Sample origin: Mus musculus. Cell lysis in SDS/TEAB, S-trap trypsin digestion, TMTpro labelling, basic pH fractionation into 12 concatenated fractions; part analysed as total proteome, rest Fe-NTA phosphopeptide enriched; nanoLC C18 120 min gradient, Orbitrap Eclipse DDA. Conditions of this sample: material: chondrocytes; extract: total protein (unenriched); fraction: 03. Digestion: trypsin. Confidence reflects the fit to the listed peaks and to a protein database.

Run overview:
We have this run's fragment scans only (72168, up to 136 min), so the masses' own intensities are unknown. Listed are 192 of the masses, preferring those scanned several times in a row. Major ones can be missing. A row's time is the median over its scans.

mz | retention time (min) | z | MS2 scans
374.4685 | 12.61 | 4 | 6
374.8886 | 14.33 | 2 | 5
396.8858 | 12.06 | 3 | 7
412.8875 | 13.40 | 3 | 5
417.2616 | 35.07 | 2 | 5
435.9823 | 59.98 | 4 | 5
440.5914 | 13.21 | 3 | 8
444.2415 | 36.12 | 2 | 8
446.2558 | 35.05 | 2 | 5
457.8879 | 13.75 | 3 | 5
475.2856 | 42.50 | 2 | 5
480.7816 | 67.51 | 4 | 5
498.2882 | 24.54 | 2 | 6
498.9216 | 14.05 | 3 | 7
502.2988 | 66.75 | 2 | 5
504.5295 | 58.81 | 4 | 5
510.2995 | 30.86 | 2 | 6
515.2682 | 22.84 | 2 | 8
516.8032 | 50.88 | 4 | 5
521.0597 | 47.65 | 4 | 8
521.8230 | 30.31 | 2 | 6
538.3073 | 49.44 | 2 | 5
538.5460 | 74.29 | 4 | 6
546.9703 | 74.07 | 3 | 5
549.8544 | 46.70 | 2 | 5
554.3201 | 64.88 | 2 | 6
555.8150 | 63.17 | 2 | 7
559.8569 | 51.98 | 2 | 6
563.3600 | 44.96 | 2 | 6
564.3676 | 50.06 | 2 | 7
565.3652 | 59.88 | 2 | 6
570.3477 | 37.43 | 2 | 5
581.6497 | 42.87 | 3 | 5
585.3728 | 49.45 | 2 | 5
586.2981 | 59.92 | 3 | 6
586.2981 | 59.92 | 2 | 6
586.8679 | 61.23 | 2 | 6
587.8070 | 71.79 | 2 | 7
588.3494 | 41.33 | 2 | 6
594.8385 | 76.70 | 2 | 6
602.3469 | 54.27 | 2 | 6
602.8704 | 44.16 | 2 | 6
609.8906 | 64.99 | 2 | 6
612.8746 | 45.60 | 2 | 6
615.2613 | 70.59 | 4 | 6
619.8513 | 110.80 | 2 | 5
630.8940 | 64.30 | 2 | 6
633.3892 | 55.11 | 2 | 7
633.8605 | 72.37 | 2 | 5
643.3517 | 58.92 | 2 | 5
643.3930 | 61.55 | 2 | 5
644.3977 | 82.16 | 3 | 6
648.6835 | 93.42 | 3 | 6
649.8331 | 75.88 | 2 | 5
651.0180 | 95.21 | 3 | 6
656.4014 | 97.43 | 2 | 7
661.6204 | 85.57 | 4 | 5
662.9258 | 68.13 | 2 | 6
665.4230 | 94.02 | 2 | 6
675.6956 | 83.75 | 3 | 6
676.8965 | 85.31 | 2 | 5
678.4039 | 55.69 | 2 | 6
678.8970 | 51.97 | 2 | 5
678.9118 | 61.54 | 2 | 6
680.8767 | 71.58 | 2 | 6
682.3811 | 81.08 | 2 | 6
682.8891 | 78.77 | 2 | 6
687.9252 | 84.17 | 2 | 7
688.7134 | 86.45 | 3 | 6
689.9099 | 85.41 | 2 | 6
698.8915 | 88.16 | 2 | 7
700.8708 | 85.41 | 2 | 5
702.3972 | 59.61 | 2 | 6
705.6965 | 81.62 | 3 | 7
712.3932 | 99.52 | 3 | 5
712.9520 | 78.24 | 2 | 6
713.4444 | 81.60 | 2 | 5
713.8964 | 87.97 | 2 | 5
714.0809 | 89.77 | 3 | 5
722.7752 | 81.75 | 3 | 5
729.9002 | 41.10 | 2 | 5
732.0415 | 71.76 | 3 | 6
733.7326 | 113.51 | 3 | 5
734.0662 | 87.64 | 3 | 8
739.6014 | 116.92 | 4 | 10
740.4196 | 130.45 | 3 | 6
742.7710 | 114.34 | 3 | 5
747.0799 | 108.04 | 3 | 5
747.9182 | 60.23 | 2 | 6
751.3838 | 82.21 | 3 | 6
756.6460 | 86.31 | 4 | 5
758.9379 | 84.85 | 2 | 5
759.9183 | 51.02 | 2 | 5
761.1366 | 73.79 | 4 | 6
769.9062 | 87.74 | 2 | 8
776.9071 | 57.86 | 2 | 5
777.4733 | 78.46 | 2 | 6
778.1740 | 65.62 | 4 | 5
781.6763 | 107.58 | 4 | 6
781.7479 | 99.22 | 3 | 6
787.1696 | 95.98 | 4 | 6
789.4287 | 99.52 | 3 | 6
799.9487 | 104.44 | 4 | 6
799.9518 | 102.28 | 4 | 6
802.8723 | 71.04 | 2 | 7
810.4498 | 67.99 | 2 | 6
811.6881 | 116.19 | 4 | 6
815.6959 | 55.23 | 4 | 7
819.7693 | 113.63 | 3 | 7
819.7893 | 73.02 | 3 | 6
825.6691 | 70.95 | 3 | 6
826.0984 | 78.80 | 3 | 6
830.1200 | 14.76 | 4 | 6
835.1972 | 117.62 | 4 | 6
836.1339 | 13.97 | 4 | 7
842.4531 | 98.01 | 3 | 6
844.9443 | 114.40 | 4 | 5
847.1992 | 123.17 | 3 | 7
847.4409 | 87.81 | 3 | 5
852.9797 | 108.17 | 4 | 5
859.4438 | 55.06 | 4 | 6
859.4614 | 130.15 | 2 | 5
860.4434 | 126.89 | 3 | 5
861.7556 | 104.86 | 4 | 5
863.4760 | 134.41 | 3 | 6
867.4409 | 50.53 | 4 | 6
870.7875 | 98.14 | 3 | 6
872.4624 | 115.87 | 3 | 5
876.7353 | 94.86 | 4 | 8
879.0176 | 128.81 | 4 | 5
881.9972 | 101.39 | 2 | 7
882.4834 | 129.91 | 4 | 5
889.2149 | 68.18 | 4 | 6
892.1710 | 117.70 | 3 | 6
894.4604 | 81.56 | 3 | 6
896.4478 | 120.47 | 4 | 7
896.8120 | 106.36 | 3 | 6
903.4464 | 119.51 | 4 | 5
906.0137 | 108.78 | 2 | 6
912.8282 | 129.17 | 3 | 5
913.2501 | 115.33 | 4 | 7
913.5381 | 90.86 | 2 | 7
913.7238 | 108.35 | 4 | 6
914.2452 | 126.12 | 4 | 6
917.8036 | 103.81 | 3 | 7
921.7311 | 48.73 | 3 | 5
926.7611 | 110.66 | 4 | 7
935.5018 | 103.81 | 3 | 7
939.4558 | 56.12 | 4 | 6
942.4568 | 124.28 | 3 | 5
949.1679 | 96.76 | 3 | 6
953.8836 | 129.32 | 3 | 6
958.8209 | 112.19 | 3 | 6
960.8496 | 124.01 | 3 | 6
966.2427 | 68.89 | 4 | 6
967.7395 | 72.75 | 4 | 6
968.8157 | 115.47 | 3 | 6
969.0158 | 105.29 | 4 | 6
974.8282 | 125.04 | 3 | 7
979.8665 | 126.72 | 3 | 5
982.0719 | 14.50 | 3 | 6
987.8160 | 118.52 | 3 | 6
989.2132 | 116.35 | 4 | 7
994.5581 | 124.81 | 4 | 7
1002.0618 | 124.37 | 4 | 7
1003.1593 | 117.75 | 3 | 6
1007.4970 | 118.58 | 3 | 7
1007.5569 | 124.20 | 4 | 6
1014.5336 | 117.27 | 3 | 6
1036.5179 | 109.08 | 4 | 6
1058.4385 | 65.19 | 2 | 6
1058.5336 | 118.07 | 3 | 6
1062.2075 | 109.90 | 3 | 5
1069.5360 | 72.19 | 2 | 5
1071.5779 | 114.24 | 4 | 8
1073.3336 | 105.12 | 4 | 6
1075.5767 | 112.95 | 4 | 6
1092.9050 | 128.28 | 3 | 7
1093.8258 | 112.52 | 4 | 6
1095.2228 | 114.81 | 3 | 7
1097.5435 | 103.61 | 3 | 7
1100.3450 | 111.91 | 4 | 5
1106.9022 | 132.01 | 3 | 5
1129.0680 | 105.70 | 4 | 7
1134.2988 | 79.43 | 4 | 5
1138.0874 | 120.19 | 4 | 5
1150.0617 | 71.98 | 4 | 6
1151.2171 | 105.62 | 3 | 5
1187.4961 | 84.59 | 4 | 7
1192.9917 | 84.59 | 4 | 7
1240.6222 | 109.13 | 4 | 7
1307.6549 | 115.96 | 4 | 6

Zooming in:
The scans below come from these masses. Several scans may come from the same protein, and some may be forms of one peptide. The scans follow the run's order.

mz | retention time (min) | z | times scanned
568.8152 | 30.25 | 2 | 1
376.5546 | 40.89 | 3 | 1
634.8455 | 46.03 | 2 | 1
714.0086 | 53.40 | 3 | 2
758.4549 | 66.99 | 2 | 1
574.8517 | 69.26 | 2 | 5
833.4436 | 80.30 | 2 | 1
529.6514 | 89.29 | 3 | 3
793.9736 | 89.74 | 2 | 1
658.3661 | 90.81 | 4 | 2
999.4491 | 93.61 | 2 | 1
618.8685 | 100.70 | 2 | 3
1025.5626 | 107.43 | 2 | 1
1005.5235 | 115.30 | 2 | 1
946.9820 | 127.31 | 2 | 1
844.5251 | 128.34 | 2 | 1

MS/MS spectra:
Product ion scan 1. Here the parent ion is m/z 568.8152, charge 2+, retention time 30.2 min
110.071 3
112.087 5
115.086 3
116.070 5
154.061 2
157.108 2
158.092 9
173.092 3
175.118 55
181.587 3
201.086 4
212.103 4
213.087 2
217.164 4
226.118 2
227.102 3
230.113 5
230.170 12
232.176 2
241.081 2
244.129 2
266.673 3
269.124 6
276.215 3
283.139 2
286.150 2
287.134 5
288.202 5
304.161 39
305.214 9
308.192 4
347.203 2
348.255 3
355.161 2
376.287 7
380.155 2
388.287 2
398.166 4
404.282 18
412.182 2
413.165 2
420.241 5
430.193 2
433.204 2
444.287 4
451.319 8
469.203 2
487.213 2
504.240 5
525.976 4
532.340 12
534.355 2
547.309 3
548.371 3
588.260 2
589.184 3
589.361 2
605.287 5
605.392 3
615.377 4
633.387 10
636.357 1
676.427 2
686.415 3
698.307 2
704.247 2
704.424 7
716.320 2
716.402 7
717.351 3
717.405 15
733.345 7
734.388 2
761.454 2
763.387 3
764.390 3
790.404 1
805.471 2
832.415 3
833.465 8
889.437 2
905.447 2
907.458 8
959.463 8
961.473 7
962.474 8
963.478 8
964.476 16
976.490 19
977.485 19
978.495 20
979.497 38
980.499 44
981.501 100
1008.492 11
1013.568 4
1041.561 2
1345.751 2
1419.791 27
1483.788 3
Shortlist: {"(tmtpro)-VQTAEER": "confident, 99%"}
Source protein: Alpha-ketoglutarate-dependent dioxygenase FTO (Fto, Q8BGW1)
Marked peaks:
y1: 175.118
y2: 304.161
b1: 404.282
b2: 532.340
b3: 633.387
cleaved tag: 305.214
y1-NH3: 158.092
b5: 833.465
a1: 376.287
b4: 704.424
y6: 733.345
y2-NH3: 287.134
imm R-NH3: 112.087
y4: 504.240
y5: 605.287
b3-H2O: 615.377
b4-H2O: 686.415
a3: 605.392
y2-H2O: 286.150
int. QTAE: 430.193
y6-NH3: 716.320
a4: 676.427
y3: 433.204
y4-NH3: 487.213
y1-H2O: 157.108
a5: 805.471
y5-NH3: 588.260

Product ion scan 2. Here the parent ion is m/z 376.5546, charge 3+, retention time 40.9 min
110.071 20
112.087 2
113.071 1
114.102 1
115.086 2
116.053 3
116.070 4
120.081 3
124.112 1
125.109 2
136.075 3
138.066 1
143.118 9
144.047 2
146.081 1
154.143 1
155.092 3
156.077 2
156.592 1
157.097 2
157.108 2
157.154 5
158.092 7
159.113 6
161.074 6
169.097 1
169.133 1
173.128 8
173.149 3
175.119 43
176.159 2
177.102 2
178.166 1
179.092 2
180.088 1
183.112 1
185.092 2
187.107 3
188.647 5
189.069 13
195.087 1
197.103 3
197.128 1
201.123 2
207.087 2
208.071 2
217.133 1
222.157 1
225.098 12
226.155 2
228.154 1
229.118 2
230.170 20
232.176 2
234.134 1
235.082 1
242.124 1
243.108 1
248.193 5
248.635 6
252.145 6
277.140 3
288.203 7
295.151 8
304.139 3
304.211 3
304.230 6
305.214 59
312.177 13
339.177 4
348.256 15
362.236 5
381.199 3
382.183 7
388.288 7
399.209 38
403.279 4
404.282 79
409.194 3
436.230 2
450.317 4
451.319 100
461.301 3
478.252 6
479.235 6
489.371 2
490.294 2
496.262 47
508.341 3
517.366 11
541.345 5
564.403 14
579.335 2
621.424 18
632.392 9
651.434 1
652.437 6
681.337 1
Shortlist: {"(tmtpro)-VLDPSHR": "confident, 99%"}
Source protein: Tyrosine-protein kinase JAK1 (Jak1, P52332)
Marked peaks:
b1: 404.282
cleaved tag: 305.214
y4: 496.262
y1: 175.119
y3: 399.209
imm H: 110.071
y2: 312.177
int. SH: 225.098
b2: 517.366
b3: 632.392
y2-NH3: 295.151
y1-NH3: 158.092
y3-NH3: 382.183
y4-H2O: 478.252
y4++: 248.635
y4-NH3: 479.235
y3-H2O: 381.199
int. SH-CO: 197.103
int. PS-CO: 157.097
imm R-NH3: 112.087
int. PS: 185.092
int. LD: 229.118
int. SH-H2O: 207.087
a2: 489.371
y1-H2O: 157.108
int. LD-CO: 201.123
y2++: 156.592

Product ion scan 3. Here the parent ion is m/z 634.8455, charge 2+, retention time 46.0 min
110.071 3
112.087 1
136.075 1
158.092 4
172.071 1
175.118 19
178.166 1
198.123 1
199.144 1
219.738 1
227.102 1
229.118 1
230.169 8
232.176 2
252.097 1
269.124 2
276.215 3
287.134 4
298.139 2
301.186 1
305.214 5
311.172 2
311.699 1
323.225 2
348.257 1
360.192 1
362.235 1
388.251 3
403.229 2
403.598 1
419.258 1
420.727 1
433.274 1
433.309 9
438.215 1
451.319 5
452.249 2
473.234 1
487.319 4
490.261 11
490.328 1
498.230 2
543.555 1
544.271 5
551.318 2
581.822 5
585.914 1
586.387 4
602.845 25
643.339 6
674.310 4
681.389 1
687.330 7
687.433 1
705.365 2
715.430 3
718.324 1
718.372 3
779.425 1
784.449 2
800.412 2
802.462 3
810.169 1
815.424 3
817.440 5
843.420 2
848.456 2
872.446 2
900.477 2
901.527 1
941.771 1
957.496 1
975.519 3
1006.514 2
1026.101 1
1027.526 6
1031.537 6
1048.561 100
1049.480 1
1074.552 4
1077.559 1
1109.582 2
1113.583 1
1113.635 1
Shortlist: {"(tmtpro)-M(ox)VVESVER": "confident, 99%"}
Source protein: NGFI-A-binding protein 2 (Nab2, Q61127)
Marked peaks:
prec-CH4SO++: 602.845
y1: 175.118
y4: 490.261
y7: 817.440
cleaved tag: 305.214
b2-CH4SO: 487.319
b3-CH4SO: 586.387
y1-NH3: 158.092
y2-NH3: 287.134
b4-CH4SO: 715.430
y6: 718.372
b5-CH4SO: 802.462
y3: 403.229
b1: 452.249
b2: 551.318
b5-H2O: 848.456
y7-NH3: 800.412
y4-NH3: 473.234
imm R-NH3: 112.087
b4: 779.425
b6-CH4SO: 901.527

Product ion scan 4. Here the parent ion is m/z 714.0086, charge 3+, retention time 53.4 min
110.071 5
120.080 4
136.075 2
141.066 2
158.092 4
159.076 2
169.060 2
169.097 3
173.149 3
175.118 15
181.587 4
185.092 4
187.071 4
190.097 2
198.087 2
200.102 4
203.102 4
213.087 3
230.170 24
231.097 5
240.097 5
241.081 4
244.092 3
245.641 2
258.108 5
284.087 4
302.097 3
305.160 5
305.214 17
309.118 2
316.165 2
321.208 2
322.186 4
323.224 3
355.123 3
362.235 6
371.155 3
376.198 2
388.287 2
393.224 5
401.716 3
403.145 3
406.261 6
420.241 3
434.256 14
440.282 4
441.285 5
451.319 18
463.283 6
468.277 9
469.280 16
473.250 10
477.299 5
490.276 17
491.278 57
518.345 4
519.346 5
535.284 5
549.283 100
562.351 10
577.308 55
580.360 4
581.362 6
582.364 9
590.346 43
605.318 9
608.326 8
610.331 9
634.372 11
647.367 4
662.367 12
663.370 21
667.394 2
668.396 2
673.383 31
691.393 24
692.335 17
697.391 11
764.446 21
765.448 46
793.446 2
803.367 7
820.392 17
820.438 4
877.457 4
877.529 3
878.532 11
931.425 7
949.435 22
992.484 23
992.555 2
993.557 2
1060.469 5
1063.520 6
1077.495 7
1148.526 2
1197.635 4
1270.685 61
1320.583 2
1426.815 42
Shortlist: {"(tmtpro)-GEVTEGDAQEQDSPAFR": "confident, 99%"}
Source protein: Translation initiation factor eIF2 assembly protein (Cdc123, Q8CII2)
Marked peaks:
b2: 491.278
y5: 577.308
b3: 590.346
b4-H2O: 673.383
b4: 691.393
b7: 992.484
y8: 949.435
y4: 490.276
cleaved tag: 305.214
y7: 820.392
y6: 692.335
y1: 175.118
a3: 562.351
y4-NH3: 473.250
y7-NH3: 803.367
y9: 1077.495
y8-H2O: 931.425
a2: 463.283
b8: 1063.520
b1: 362.235
y9-NH3: 1060.469
y2-NH3: 305.160
y3: 393.224
b5: 820.438
int. EGD-H2O: 284.087
y1-NH3: 158.092
b6: 877.457
imm F: 120.080
y2: 322.186
int. EGD: 302.097
int. TEGD: 403.145
int. GDA: 244.092
int. DSPA: 371.155
y4++: 245.641
int. PAF: 316.165
y3-NH3: 376.198
y10: 1148.526
y12: 1320.583
Probably co-isolated: (tmtpro)-EDIPSEK(tmtpro)/2 at m/z 713.41, with y1 451.319, b2 549.283, y2 580.360, b3 662.367, y3 667.394, y4 764.446, y5 877.529, y6 992.555

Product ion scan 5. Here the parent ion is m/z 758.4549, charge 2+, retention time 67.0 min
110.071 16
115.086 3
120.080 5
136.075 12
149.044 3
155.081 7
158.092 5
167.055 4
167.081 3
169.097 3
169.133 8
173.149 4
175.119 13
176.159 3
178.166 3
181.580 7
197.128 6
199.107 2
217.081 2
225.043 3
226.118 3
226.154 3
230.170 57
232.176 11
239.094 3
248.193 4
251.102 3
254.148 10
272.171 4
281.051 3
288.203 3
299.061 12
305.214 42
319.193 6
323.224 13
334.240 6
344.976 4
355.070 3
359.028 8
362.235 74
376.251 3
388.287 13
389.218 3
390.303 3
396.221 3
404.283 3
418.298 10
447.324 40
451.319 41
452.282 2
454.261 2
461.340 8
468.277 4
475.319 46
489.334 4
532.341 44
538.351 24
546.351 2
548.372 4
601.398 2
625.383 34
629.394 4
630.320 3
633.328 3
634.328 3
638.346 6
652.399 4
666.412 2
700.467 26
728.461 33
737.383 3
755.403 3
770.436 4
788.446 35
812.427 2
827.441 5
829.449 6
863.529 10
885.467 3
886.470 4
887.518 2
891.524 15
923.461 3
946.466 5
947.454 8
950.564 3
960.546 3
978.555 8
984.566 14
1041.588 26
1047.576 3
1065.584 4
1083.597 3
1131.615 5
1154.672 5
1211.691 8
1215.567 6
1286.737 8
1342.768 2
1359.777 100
Shortlist: {"(tmtpro)-GIGPVYSSK(tmtpro)": "confident, 99%"}
Source protein: Adenylosuccinate synthetase isozyme 2 (Adss2, P46664)
Marked peaks:
b1: 362.235
b2: 475.319
b3: 532.341
cleaved tag: 305.214
y1: 451.319
a2: 447.324
y4: 788.446
y3: 625.383
b5: 728.461
y7: 1041.588
a5: 700.467
y2: 538.351
b6: 891.524
y6: 984.566
imm Y: 136.075
a6: 863.529
int. GPV: 254.148
b7: 978.555
int. PV-CO: 169.133
int. GP: 155.081
a1: 334.240
int. PV: 197.128
y8: 1154.672
b4: 629.394
b8: 1065.584
y4-H2O: 770.436
b8-H2O: 1047.576
b7-H2O: 960.546
a7: 950.564
int. YS: 251.102
a4: 601.398
y5: 887.518

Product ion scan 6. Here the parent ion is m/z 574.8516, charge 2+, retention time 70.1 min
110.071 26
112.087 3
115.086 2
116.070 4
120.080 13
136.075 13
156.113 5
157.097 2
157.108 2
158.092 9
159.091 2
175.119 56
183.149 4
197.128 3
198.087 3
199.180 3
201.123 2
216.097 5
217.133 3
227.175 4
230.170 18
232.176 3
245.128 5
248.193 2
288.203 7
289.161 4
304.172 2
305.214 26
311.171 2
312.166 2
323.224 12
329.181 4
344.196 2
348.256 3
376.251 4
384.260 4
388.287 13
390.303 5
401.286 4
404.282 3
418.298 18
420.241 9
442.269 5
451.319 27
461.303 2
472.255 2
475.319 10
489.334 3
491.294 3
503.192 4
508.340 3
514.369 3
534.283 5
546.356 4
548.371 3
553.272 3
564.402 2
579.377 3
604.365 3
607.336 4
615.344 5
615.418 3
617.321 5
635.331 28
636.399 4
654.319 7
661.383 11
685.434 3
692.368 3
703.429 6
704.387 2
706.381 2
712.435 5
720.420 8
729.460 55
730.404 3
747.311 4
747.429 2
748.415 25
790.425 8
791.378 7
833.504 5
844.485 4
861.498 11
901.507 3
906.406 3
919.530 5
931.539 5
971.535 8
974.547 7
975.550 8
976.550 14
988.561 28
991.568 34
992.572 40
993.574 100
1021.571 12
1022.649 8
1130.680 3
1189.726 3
Shortlist: {"(tmtpro)-DNTLLLR": "confident, 99%"}
Source protein: NGFI-A-binding protein 2 (Nab2, Q61127)
Marked peaks:
y1: 175.119
y6: 729.460
b3: 635.331
cleaved tag: 305.214
b4: 748.415
b5: 861.498
y1-NH3: 158.092
b1: 420.241
a4: 720.420
y2: 288.203
b3-H2O: 617.321
b2: 534.283
a5: 833.504
y6-NH3: 712.435
y3-NH3: 384.260
a3: 607.336
int. NTL: 329.181
y3: 401.286
y5: 615.418
imm R-NH3: 112.087
b4-H2O: 730.404
y4: 514.369
int. NTL-H2O: 311.171
y1-H2O: 157.108

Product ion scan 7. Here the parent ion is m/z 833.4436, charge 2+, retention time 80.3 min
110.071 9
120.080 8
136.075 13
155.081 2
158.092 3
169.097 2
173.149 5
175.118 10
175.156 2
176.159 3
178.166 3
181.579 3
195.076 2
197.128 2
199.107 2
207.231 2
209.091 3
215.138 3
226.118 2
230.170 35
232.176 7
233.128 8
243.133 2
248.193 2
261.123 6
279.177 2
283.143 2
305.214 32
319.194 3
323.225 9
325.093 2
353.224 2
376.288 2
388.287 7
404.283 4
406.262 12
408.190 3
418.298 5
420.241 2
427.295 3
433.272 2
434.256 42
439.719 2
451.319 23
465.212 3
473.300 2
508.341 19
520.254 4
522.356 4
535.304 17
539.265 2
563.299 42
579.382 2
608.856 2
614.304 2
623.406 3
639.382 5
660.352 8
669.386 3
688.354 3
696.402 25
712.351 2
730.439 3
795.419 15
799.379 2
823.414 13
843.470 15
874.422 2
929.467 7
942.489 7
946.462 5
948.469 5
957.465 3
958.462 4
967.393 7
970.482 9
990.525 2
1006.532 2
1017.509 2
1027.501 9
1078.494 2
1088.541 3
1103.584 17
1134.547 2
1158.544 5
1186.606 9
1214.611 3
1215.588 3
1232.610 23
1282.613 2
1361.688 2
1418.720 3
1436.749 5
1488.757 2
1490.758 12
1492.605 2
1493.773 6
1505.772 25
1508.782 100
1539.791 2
Shortlist: {"(tmtpro)-EEPYFGMGK(tmtpro)": "confident, 99%"}
Source protein: Alpha-ketoglutarate-dependent dioxygenase FTO (Fto, Q8BGW1)
Marked peaks:
b2: 563.299
b1: 434.256
cleaved tag: 305.214
y4: 696.402
y1: 451.319
y2: 508.341
y7: 1103.584
a2: 535.304
a4: 795.419
y5: 843.470
b4: 823.414
imm Y: 136.075
a1: 406.262
b6: 1027.501
b5: 970.482
b3: 660.352
imm F: 120.080
a5: 942.489
y3: 639.382
b7: 1158.544
int. PYF: 408.190
int. PYFG: 465.212
y8-H2O: 1214.611
y6: 1006.532

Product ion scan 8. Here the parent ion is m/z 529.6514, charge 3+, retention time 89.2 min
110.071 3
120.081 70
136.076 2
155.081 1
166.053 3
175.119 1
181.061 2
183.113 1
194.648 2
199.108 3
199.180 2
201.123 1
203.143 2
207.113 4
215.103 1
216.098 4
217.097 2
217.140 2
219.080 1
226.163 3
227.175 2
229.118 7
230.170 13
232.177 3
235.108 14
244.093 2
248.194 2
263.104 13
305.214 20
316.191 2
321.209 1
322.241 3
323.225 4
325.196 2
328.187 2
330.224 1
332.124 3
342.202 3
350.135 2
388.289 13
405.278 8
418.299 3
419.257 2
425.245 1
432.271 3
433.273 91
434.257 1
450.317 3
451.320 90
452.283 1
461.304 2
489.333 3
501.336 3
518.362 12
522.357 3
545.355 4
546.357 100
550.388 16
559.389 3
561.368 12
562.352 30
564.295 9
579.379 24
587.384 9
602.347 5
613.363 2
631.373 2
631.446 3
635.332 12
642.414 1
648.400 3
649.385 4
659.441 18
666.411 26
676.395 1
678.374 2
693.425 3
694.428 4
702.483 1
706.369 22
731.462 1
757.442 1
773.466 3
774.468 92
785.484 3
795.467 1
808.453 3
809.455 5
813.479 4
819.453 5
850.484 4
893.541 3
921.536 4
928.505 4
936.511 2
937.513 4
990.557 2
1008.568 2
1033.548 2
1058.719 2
Shortlist: {"(tmtpro)-QLLDFSQK(tmtpro)": "confident, 99%"}
Source protein: Exportin-1 (Xpo1, Q6P5F9)
Marked peaks:
b2: 546.357
b4: 774.468
b1: 433.273
y1: 451.320
imm F: 120.081
y2-NH3: 562.352
y3: 666.411
y2: 579.379
cleaved tag: 305.214
b3: 659.441
int. FS: 235.108
int. DF: 263.104
y2-H2O: 561.368
a2: 518.362
a1: 405.278
int. LD: 229.118
b5: 921.536
int. SQ: 216.098
y3-NH3: 649.385
y5: 928.505
y4: 813.479
int. FS-CO: 207.113
int. LLD: 342.202
a5: 893.541
a3: 631.446
y3-H2O: 648.400
y1++: 226.163
int. DFS-H2O: 332.124
y3-NH3++: 325.196
b6-H2O: 990.557
int. FS-H2O: 217.097
int. DFS: 350.135
int. LL-CO: 199.180
b6: 1008.568
int. LL: 227.175
int. LD-CO: 201.123
b3-NH3: 642.414
b4-NH3: 757.442
y4-H2O: 795.467

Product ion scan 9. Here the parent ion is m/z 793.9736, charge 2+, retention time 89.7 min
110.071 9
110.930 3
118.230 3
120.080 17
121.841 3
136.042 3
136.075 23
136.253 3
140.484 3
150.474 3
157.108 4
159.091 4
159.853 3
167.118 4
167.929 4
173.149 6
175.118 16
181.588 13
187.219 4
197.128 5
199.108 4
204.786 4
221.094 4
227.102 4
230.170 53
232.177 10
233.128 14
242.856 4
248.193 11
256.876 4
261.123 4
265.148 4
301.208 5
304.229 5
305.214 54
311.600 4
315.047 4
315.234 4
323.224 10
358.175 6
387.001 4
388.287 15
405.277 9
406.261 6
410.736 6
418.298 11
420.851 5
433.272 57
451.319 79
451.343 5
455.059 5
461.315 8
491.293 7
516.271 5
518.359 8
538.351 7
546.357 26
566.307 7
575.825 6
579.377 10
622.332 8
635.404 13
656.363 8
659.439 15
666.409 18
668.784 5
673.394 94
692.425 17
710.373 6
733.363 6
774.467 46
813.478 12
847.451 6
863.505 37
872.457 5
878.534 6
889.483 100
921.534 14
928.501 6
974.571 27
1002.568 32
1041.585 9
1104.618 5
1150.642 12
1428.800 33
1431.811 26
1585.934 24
Same neutral mass as scan 8, in a different charge state. Recurring here: that scan's b3, b4, b5, y1, y2, y3, y4 and y5.
Shortlist: {"(tmtpro)-QLLDFSQK(tmtpro)": "confident, 99%"}
Source protein: Exportin-1 (Xpo1, Q6P5F9)
Marked peaks:
y1: 451.319
b1: 433.272
cleaved tag: 305.214
b4: 774.467
b2: 546.357
y3: 666.409
imm F: 120.080
b3: 659.439
b5: 921.534
y4: 813.478
y2: 579.377
a1: 405.277
y6: 1041.585
a2: 518.359
y5: 928.501

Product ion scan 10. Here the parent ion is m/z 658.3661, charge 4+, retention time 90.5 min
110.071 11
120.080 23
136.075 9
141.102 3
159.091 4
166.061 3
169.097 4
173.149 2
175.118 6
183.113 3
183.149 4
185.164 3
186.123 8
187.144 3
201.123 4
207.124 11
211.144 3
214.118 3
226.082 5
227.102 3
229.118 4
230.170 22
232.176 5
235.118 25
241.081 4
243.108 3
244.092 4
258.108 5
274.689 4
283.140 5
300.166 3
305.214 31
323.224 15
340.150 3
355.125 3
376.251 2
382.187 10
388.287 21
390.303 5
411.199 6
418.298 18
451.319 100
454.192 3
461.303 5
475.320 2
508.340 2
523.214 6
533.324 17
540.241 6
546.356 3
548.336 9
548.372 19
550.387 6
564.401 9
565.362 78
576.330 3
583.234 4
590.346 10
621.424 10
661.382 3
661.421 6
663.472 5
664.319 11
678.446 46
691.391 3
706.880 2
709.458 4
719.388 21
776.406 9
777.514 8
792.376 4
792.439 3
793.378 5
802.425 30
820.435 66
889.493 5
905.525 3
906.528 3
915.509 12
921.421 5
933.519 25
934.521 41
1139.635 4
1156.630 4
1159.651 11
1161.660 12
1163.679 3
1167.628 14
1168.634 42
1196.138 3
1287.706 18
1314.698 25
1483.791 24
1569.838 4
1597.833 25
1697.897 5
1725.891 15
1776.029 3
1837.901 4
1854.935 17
Shortlist: {"(tmtpro)-LDGETIPHFPANQEVLNK(tmtpro)": "confident, 99%"}
Source protein: Adenylosuccinate synthetase isozyme 2 (Adss2, P46664)
Marked peaks:
y1: 451.319
y2: 565.362
b5: 820.435
y3: 678.446
cleaved tag: 305.214
b5-H2O: 802.425
b6: 933.519
int. PH: 235.118
b9: 1314.698
imm F: 120.080
b4: 719.388
b1: 418.298
b2: 533.324
b8: 1167.628
b6-H2O: 915.509
int. PHFPAN: 664.319
imm H: 110.071
int. PH-CO: 207.124
b3: 590.346
int. PHF: 382.187
y2-NH3: 548.336
y4: 777.514
int. PANQE: 540.241
int. PANQ: 411.199
y3-NH3: 661.421
a1: 390.303
int. PAN: 283.140
int. QE: 258.108
int. PA: 169.097
a8: 1139.635
int. IP-CO: 183.149
int. EV-CO: 201.123
int. EV: 229.118
int. NQ: 243.108
a6 iso1: 906.528
a5: 792.439
int. IP: 211.144
a4: 691.391
int. PA-CO: 141.102
a6: 905.525

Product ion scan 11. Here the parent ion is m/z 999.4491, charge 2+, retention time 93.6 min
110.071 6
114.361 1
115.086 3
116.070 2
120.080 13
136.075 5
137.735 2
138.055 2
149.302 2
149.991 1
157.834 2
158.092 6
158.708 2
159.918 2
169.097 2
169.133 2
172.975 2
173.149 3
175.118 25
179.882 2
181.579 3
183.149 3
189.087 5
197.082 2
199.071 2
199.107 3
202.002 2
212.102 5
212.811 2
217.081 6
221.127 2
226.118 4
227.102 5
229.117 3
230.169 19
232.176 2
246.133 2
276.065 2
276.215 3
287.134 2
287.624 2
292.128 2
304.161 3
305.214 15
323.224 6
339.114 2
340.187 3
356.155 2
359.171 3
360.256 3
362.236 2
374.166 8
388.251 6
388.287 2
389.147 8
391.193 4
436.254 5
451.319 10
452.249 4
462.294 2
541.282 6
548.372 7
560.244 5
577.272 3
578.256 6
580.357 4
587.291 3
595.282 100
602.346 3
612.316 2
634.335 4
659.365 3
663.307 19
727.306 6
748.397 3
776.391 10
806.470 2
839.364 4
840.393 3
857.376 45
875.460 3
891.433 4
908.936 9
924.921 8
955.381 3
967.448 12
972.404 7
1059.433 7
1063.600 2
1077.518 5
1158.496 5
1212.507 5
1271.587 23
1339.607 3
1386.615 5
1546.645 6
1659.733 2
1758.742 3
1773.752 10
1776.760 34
Shortlist: {"(tmtpro)-M(ox)C(cam)DLVSDFDGFSER": "confident, 99%"}
Source protein: Adenylosuccinate synthetase isozyme 2 (Adss2, P46664)
Marked peaks:
y5: 595.282
y7: 857.376
y1: 175.118
y11: 1271.587
b3-CH4SO: 663.307
cleaved tag: 305.214
imm F: 120.080
prec-CH4SO++: 967.448
b4-CH4SO: 776.391
y3-NH3: 374.166
int. C(cam)DL: 389.147
y8: 972.404
y9: 1059.433
y5-NH3: 578.256
b3: 727.306
y1-NH3: 158.092
y13: 1546.645
int. SE: 217.081
b7-CH4SO: 1077.518
int. SE-CO: 189.087
y10: 1158.496
y12: 1386.615
y3: 391.193
b1: 452.249
y7-H2O: 839.364
y5-H2O: 577.272
b5-CH4SO: 875.460
b4: 840.393
y2: 304.161
int. DL: 229.117
b9-CH4SO: 1339.607
y8-NH3: 955.381
int. C(cam)D: 276.065
y2-NH3: 287.134
int. SE-H2O: 199.071
int. GFS: 292.128

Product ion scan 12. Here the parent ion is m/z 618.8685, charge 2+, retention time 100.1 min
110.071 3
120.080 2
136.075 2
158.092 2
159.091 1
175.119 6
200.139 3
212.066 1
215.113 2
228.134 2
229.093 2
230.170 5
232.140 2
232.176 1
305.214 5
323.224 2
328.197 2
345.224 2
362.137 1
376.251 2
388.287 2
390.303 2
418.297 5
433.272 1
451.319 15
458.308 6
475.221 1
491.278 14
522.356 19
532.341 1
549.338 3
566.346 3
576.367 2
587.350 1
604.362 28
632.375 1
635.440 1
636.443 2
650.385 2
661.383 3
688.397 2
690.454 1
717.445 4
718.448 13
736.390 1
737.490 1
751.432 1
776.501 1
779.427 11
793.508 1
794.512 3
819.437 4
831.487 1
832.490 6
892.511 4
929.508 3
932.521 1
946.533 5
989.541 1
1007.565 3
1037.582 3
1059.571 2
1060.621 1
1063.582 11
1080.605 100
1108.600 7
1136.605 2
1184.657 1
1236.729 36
Shortlist: {"(tmtpro)-LMTEILGR": "probable, 90%"}
Source protein: Cleavage and polyadenylation specificity factor subunit 5 (Nudt21, Q9CQF3)
Marked peaks:
prec: 1236.729
b4: 779.427
y1: 175.119
y4: 458.308
b1: 418.297
cleaved tag: 305.214
b5: 892.511
y7: 819.437
b2: 549.338
y1-NH3: 158.092
a1: 390.303
y2-NH3: 215.113
b3: 650.385
y6: 688.397
y3: 345.224
y3-NH3: 328.197
y2: 232.140
a4: 751.432
y5: 587.350
b3-H2O: 632.375
Probably co-isolated: (tmtpro)-ADLINNLGTIAK(tmtpro)/3 at m/z 617.71, with y1 451.319, b2 491.278, y2 522.356, b3 604.362, y3 635.440, b4 717.445, y5 793.508, b5 831.487

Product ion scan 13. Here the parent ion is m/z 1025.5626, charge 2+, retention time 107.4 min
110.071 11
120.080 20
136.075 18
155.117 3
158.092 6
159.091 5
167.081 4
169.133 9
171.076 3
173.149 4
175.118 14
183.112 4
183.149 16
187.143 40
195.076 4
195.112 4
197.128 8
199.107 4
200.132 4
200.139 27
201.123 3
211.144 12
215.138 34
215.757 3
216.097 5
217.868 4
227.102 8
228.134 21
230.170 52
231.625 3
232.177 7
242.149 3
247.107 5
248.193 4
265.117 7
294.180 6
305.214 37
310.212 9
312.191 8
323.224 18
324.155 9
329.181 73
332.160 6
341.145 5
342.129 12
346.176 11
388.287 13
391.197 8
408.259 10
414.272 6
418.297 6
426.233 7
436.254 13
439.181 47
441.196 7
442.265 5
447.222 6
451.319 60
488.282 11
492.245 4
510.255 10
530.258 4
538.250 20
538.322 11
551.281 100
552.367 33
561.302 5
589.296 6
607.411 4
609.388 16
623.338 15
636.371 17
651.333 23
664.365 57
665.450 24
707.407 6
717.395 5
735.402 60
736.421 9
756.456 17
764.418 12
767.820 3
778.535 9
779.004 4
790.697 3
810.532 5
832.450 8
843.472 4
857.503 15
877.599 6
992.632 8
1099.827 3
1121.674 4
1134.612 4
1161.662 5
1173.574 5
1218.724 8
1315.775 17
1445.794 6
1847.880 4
Shortlist: {"TINLYPLTNYTFGTK(tmtpro)": "confident, 99%"}
Source protein: Cleavage and polyadenylation specificity factor subunit 5 (Nudt21, Q9CQF3)
Marked peaks:
b3: 329.181
y1: 451.319
a2: 187.143
cleaved tag: 305.214
b2: 215.138
y2: 552.367
imm F: 120.080
imm Y: 136.075
y4: 756.456
y3: 609.388
y5: 857.503
int. NLY: 391.197
int. PLT: 312.191
b2-H2O: 197.128
int. PLTN: 426.233
a4: 414.272
int. PLTNY: 589.296
int. PLT-H2O: 294.180
y10: 1445.794
b4: 442.265
int. LTNY: 492.245
y7: 1134.612

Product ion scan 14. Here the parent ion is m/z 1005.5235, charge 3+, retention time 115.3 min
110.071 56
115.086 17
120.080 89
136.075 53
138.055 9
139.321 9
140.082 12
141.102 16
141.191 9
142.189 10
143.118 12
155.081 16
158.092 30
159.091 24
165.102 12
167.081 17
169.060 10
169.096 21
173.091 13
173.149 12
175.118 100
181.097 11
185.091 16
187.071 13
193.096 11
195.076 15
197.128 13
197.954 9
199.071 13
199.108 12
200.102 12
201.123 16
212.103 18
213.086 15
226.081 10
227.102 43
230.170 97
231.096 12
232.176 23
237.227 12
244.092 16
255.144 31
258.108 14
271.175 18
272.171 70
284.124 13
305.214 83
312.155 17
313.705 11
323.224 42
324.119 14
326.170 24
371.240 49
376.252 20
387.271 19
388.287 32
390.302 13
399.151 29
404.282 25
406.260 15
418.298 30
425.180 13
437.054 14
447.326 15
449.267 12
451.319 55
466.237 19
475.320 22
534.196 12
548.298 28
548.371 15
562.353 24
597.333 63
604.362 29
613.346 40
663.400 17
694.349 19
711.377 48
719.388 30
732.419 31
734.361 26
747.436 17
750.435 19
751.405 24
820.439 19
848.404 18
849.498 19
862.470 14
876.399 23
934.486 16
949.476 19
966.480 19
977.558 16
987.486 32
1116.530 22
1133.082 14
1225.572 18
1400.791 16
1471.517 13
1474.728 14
Shortlist: {"(tmtpro)-GGEADNLDEFLK(tmtpro)EFENPEVPR at M+1": "confident, 99%"}
Source protein: Double-strand-break repair protein rad21 homolog (Rad21, Q61550)
Marked peaks:
y1: 175.118
imm F: 120.080
cleaved tag: 305.214
y2: 272.171
y5: 597.333
y3: 371.240
y6: 711.377
y8: 987.486
y2-NH3: 255.144
y1-NH3: 158.092
b3: 548.298
b5: 734.361
int. PEV: 326.170
y9: 1116.530
y6-NH3: 694.349
b6: 848.404
int. GEA: 258.108

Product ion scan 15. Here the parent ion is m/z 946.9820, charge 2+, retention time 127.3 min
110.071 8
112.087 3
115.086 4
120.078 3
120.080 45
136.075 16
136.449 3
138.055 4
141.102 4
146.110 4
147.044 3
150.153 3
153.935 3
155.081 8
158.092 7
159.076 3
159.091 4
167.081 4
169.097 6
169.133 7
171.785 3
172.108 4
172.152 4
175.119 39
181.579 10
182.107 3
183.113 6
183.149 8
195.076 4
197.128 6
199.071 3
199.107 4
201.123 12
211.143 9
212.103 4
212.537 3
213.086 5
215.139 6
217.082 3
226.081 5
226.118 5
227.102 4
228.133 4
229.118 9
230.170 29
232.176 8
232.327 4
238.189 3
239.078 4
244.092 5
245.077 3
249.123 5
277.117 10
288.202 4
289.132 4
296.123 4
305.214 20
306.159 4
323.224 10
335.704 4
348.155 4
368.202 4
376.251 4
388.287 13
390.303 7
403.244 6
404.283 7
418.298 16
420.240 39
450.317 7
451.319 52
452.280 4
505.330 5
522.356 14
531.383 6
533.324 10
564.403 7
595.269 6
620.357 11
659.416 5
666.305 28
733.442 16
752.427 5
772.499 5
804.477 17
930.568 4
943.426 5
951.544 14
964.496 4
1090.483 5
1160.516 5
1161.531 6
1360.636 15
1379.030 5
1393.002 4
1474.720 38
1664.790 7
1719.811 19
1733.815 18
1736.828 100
Shortlist: {"(tmtpro)-DISLAFFEAASMMR": "confident, 99%"}
Source protein: Tyrosine-protein kinase JAK1 (Jak1, P52332)
Marked peaks:
imm F: 120.080
y1: 175.119
b1: 420.240
y6: 666.305
cleaved tag: 305.214
b5: 804.477
b4: 733.442
y12: 1360.636
b6: 951.544
b3: 620.357
b2: 533.324
y1-NH3: 158.092
y5: 595.269
a2: 505.330
y10: 1160.516
y2-NH3: 289.132
int. FEA: 348.155
y2: 306.159
imm R-NH3: 112.087

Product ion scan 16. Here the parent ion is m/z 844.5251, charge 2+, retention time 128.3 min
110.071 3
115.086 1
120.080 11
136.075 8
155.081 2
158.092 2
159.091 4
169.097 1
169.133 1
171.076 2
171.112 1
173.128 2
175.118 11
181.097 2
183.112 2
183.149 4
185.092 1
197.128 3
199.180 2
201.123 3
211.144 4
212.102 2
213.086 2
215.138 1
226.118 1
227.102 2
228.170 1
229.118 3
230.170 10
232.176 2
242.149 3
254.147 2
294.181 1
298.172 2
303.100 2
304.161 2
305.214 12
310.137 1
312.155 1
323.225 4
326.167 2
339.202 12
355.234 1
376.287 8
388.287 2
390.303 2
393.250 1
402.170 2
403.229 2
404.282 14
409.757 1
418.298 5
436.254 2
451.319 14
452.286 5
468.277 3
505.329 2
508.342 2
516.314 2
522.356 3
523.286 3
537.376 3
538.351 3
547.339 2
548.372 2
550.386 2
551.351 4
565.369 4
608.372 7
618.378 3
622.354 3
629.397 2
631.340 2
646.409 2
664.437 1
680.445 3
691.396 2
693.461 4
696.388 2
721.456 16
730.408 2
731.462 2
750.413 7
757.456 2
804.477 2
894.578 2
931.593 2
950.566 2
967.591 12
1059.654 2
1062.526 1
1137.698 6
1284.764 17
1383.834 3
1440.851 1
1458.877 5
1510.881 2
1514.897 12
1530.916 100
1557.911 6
Shortlist: {"(tmtpro)-VFGLPLQLLVER": "confident, 99%"}
Source protein: Rho GTPase-activating protein SYDE1 (Syde1, Q9DBZ9)
Marked peaks:
y11: 1284.764
b4: 721.456
b1: 404.282
y8: 967.591
cleaved tag: 305.214
int. PLQ: 339.202
y1: 175.118
imm F: 120.080
a1: 376.287
b3: 608.372
y10: 1137.698
int. LPLQ: 452.286
int. PLQLL: 565.369
b2: 551.351
a4: 693.461
b6: 931.593
y4: 516.314
y1-NH3: 158.092
y2: 304.161
b7: 1059.654
y6: 757.456
y3: 403.229
y8-NH3: 950.566
y5: 629.397
int. PLQLLV: 664.437
int. LQL: 355.234

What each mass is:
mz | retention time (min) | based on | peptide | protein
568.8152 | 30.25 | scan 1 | (tmtpro)-VQTAEER | Fto
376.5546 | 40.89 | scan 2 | (tmtpro)-VLDPSHR | Jak1
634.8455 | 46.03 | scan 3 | (tmtpro)-M(ox)VVESVER | Nab2
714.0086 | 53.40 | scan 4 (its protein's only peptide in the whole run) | (tmtpro)-GEVTEGDAQEQDSPAFR | Cdc123 (rests on one peptide)
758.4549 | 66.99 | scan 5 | (tmtpro)-GIGPVYSSK(tmtpro) | Adss2
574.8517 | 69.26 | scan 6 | (tmtpro)-DNTLLLR | Nab2
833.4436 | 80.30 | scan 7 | (tmtpro)-EEPYFGMGK(tmtpro) | Fto
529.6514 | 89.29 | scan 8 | (tmtpro)-QLLDFSQK(tmtpro) | Xpo1
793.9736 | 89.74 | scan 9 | (tmtpro)-QLLDFSQK(tmtpro) | Xpo1
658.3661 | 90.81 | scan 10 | (tmtpro)-LDGETIPHFPANQEVLNK(tmtpro) | Adss2
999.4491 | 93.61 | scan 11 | (tmtpro)-M(ox)C(cam)DLVSDFDGFSER | Adss2
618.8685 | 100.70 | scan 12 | (tmtpro)-LMTEILGR | Nudt21
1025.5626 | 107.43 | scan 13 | TINLYPLTNYTFGTK(tmtpro) | Nudt21
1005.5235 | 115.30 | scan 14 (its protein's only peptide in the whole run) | (tmtpro)-GGEADNLDEFLK(tmtpro)EFENPEVPR at M+1 | Rad21 (rests on one peptide)
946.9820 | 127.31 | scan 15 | (tmtpro)-DISLAFFEAASMMR | Jak1
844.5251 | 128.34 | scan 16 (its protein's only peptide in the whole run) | (tmtpro)-VFGLPLQLLVER | Syde1 (rests on one peptide)

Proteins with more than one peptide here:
- Scans 1 and 7: 2 peptides of Alpha-ketoglutarate-dependent dioxygenase FTO (Fto, Q8BGW1). These scans cover residues 4-10 and 214-222 of its 502 residues.
- Scans 2 and 15: 2 peptides of Tyrosine-protein kinase JAK1 (Jak1, P52332). These scans cover residues 622-642 of its 1153 residues.
- Scans 3 and 6: 2 peptides of NGFI-A-binding protein 2 (Nab2, Q61127). These scans cover residues 244-251 and 333-339 of its 525 residues.
- Scans 5, 10 and 11: 3 peptides of Adenylosuccinate synthetase isozyme 2 (Adss2, P46664). These scans cover residues 165-173, 181-194 and 380-397 of its 456 residues.
- Scans 12 and 13: 2 peptides of Cleavage and polyadenylation specificity factor subunit 5 (Nudt21, Q9CQF3). These scans cover residues 36-50 and 124-131 of its 227 residues.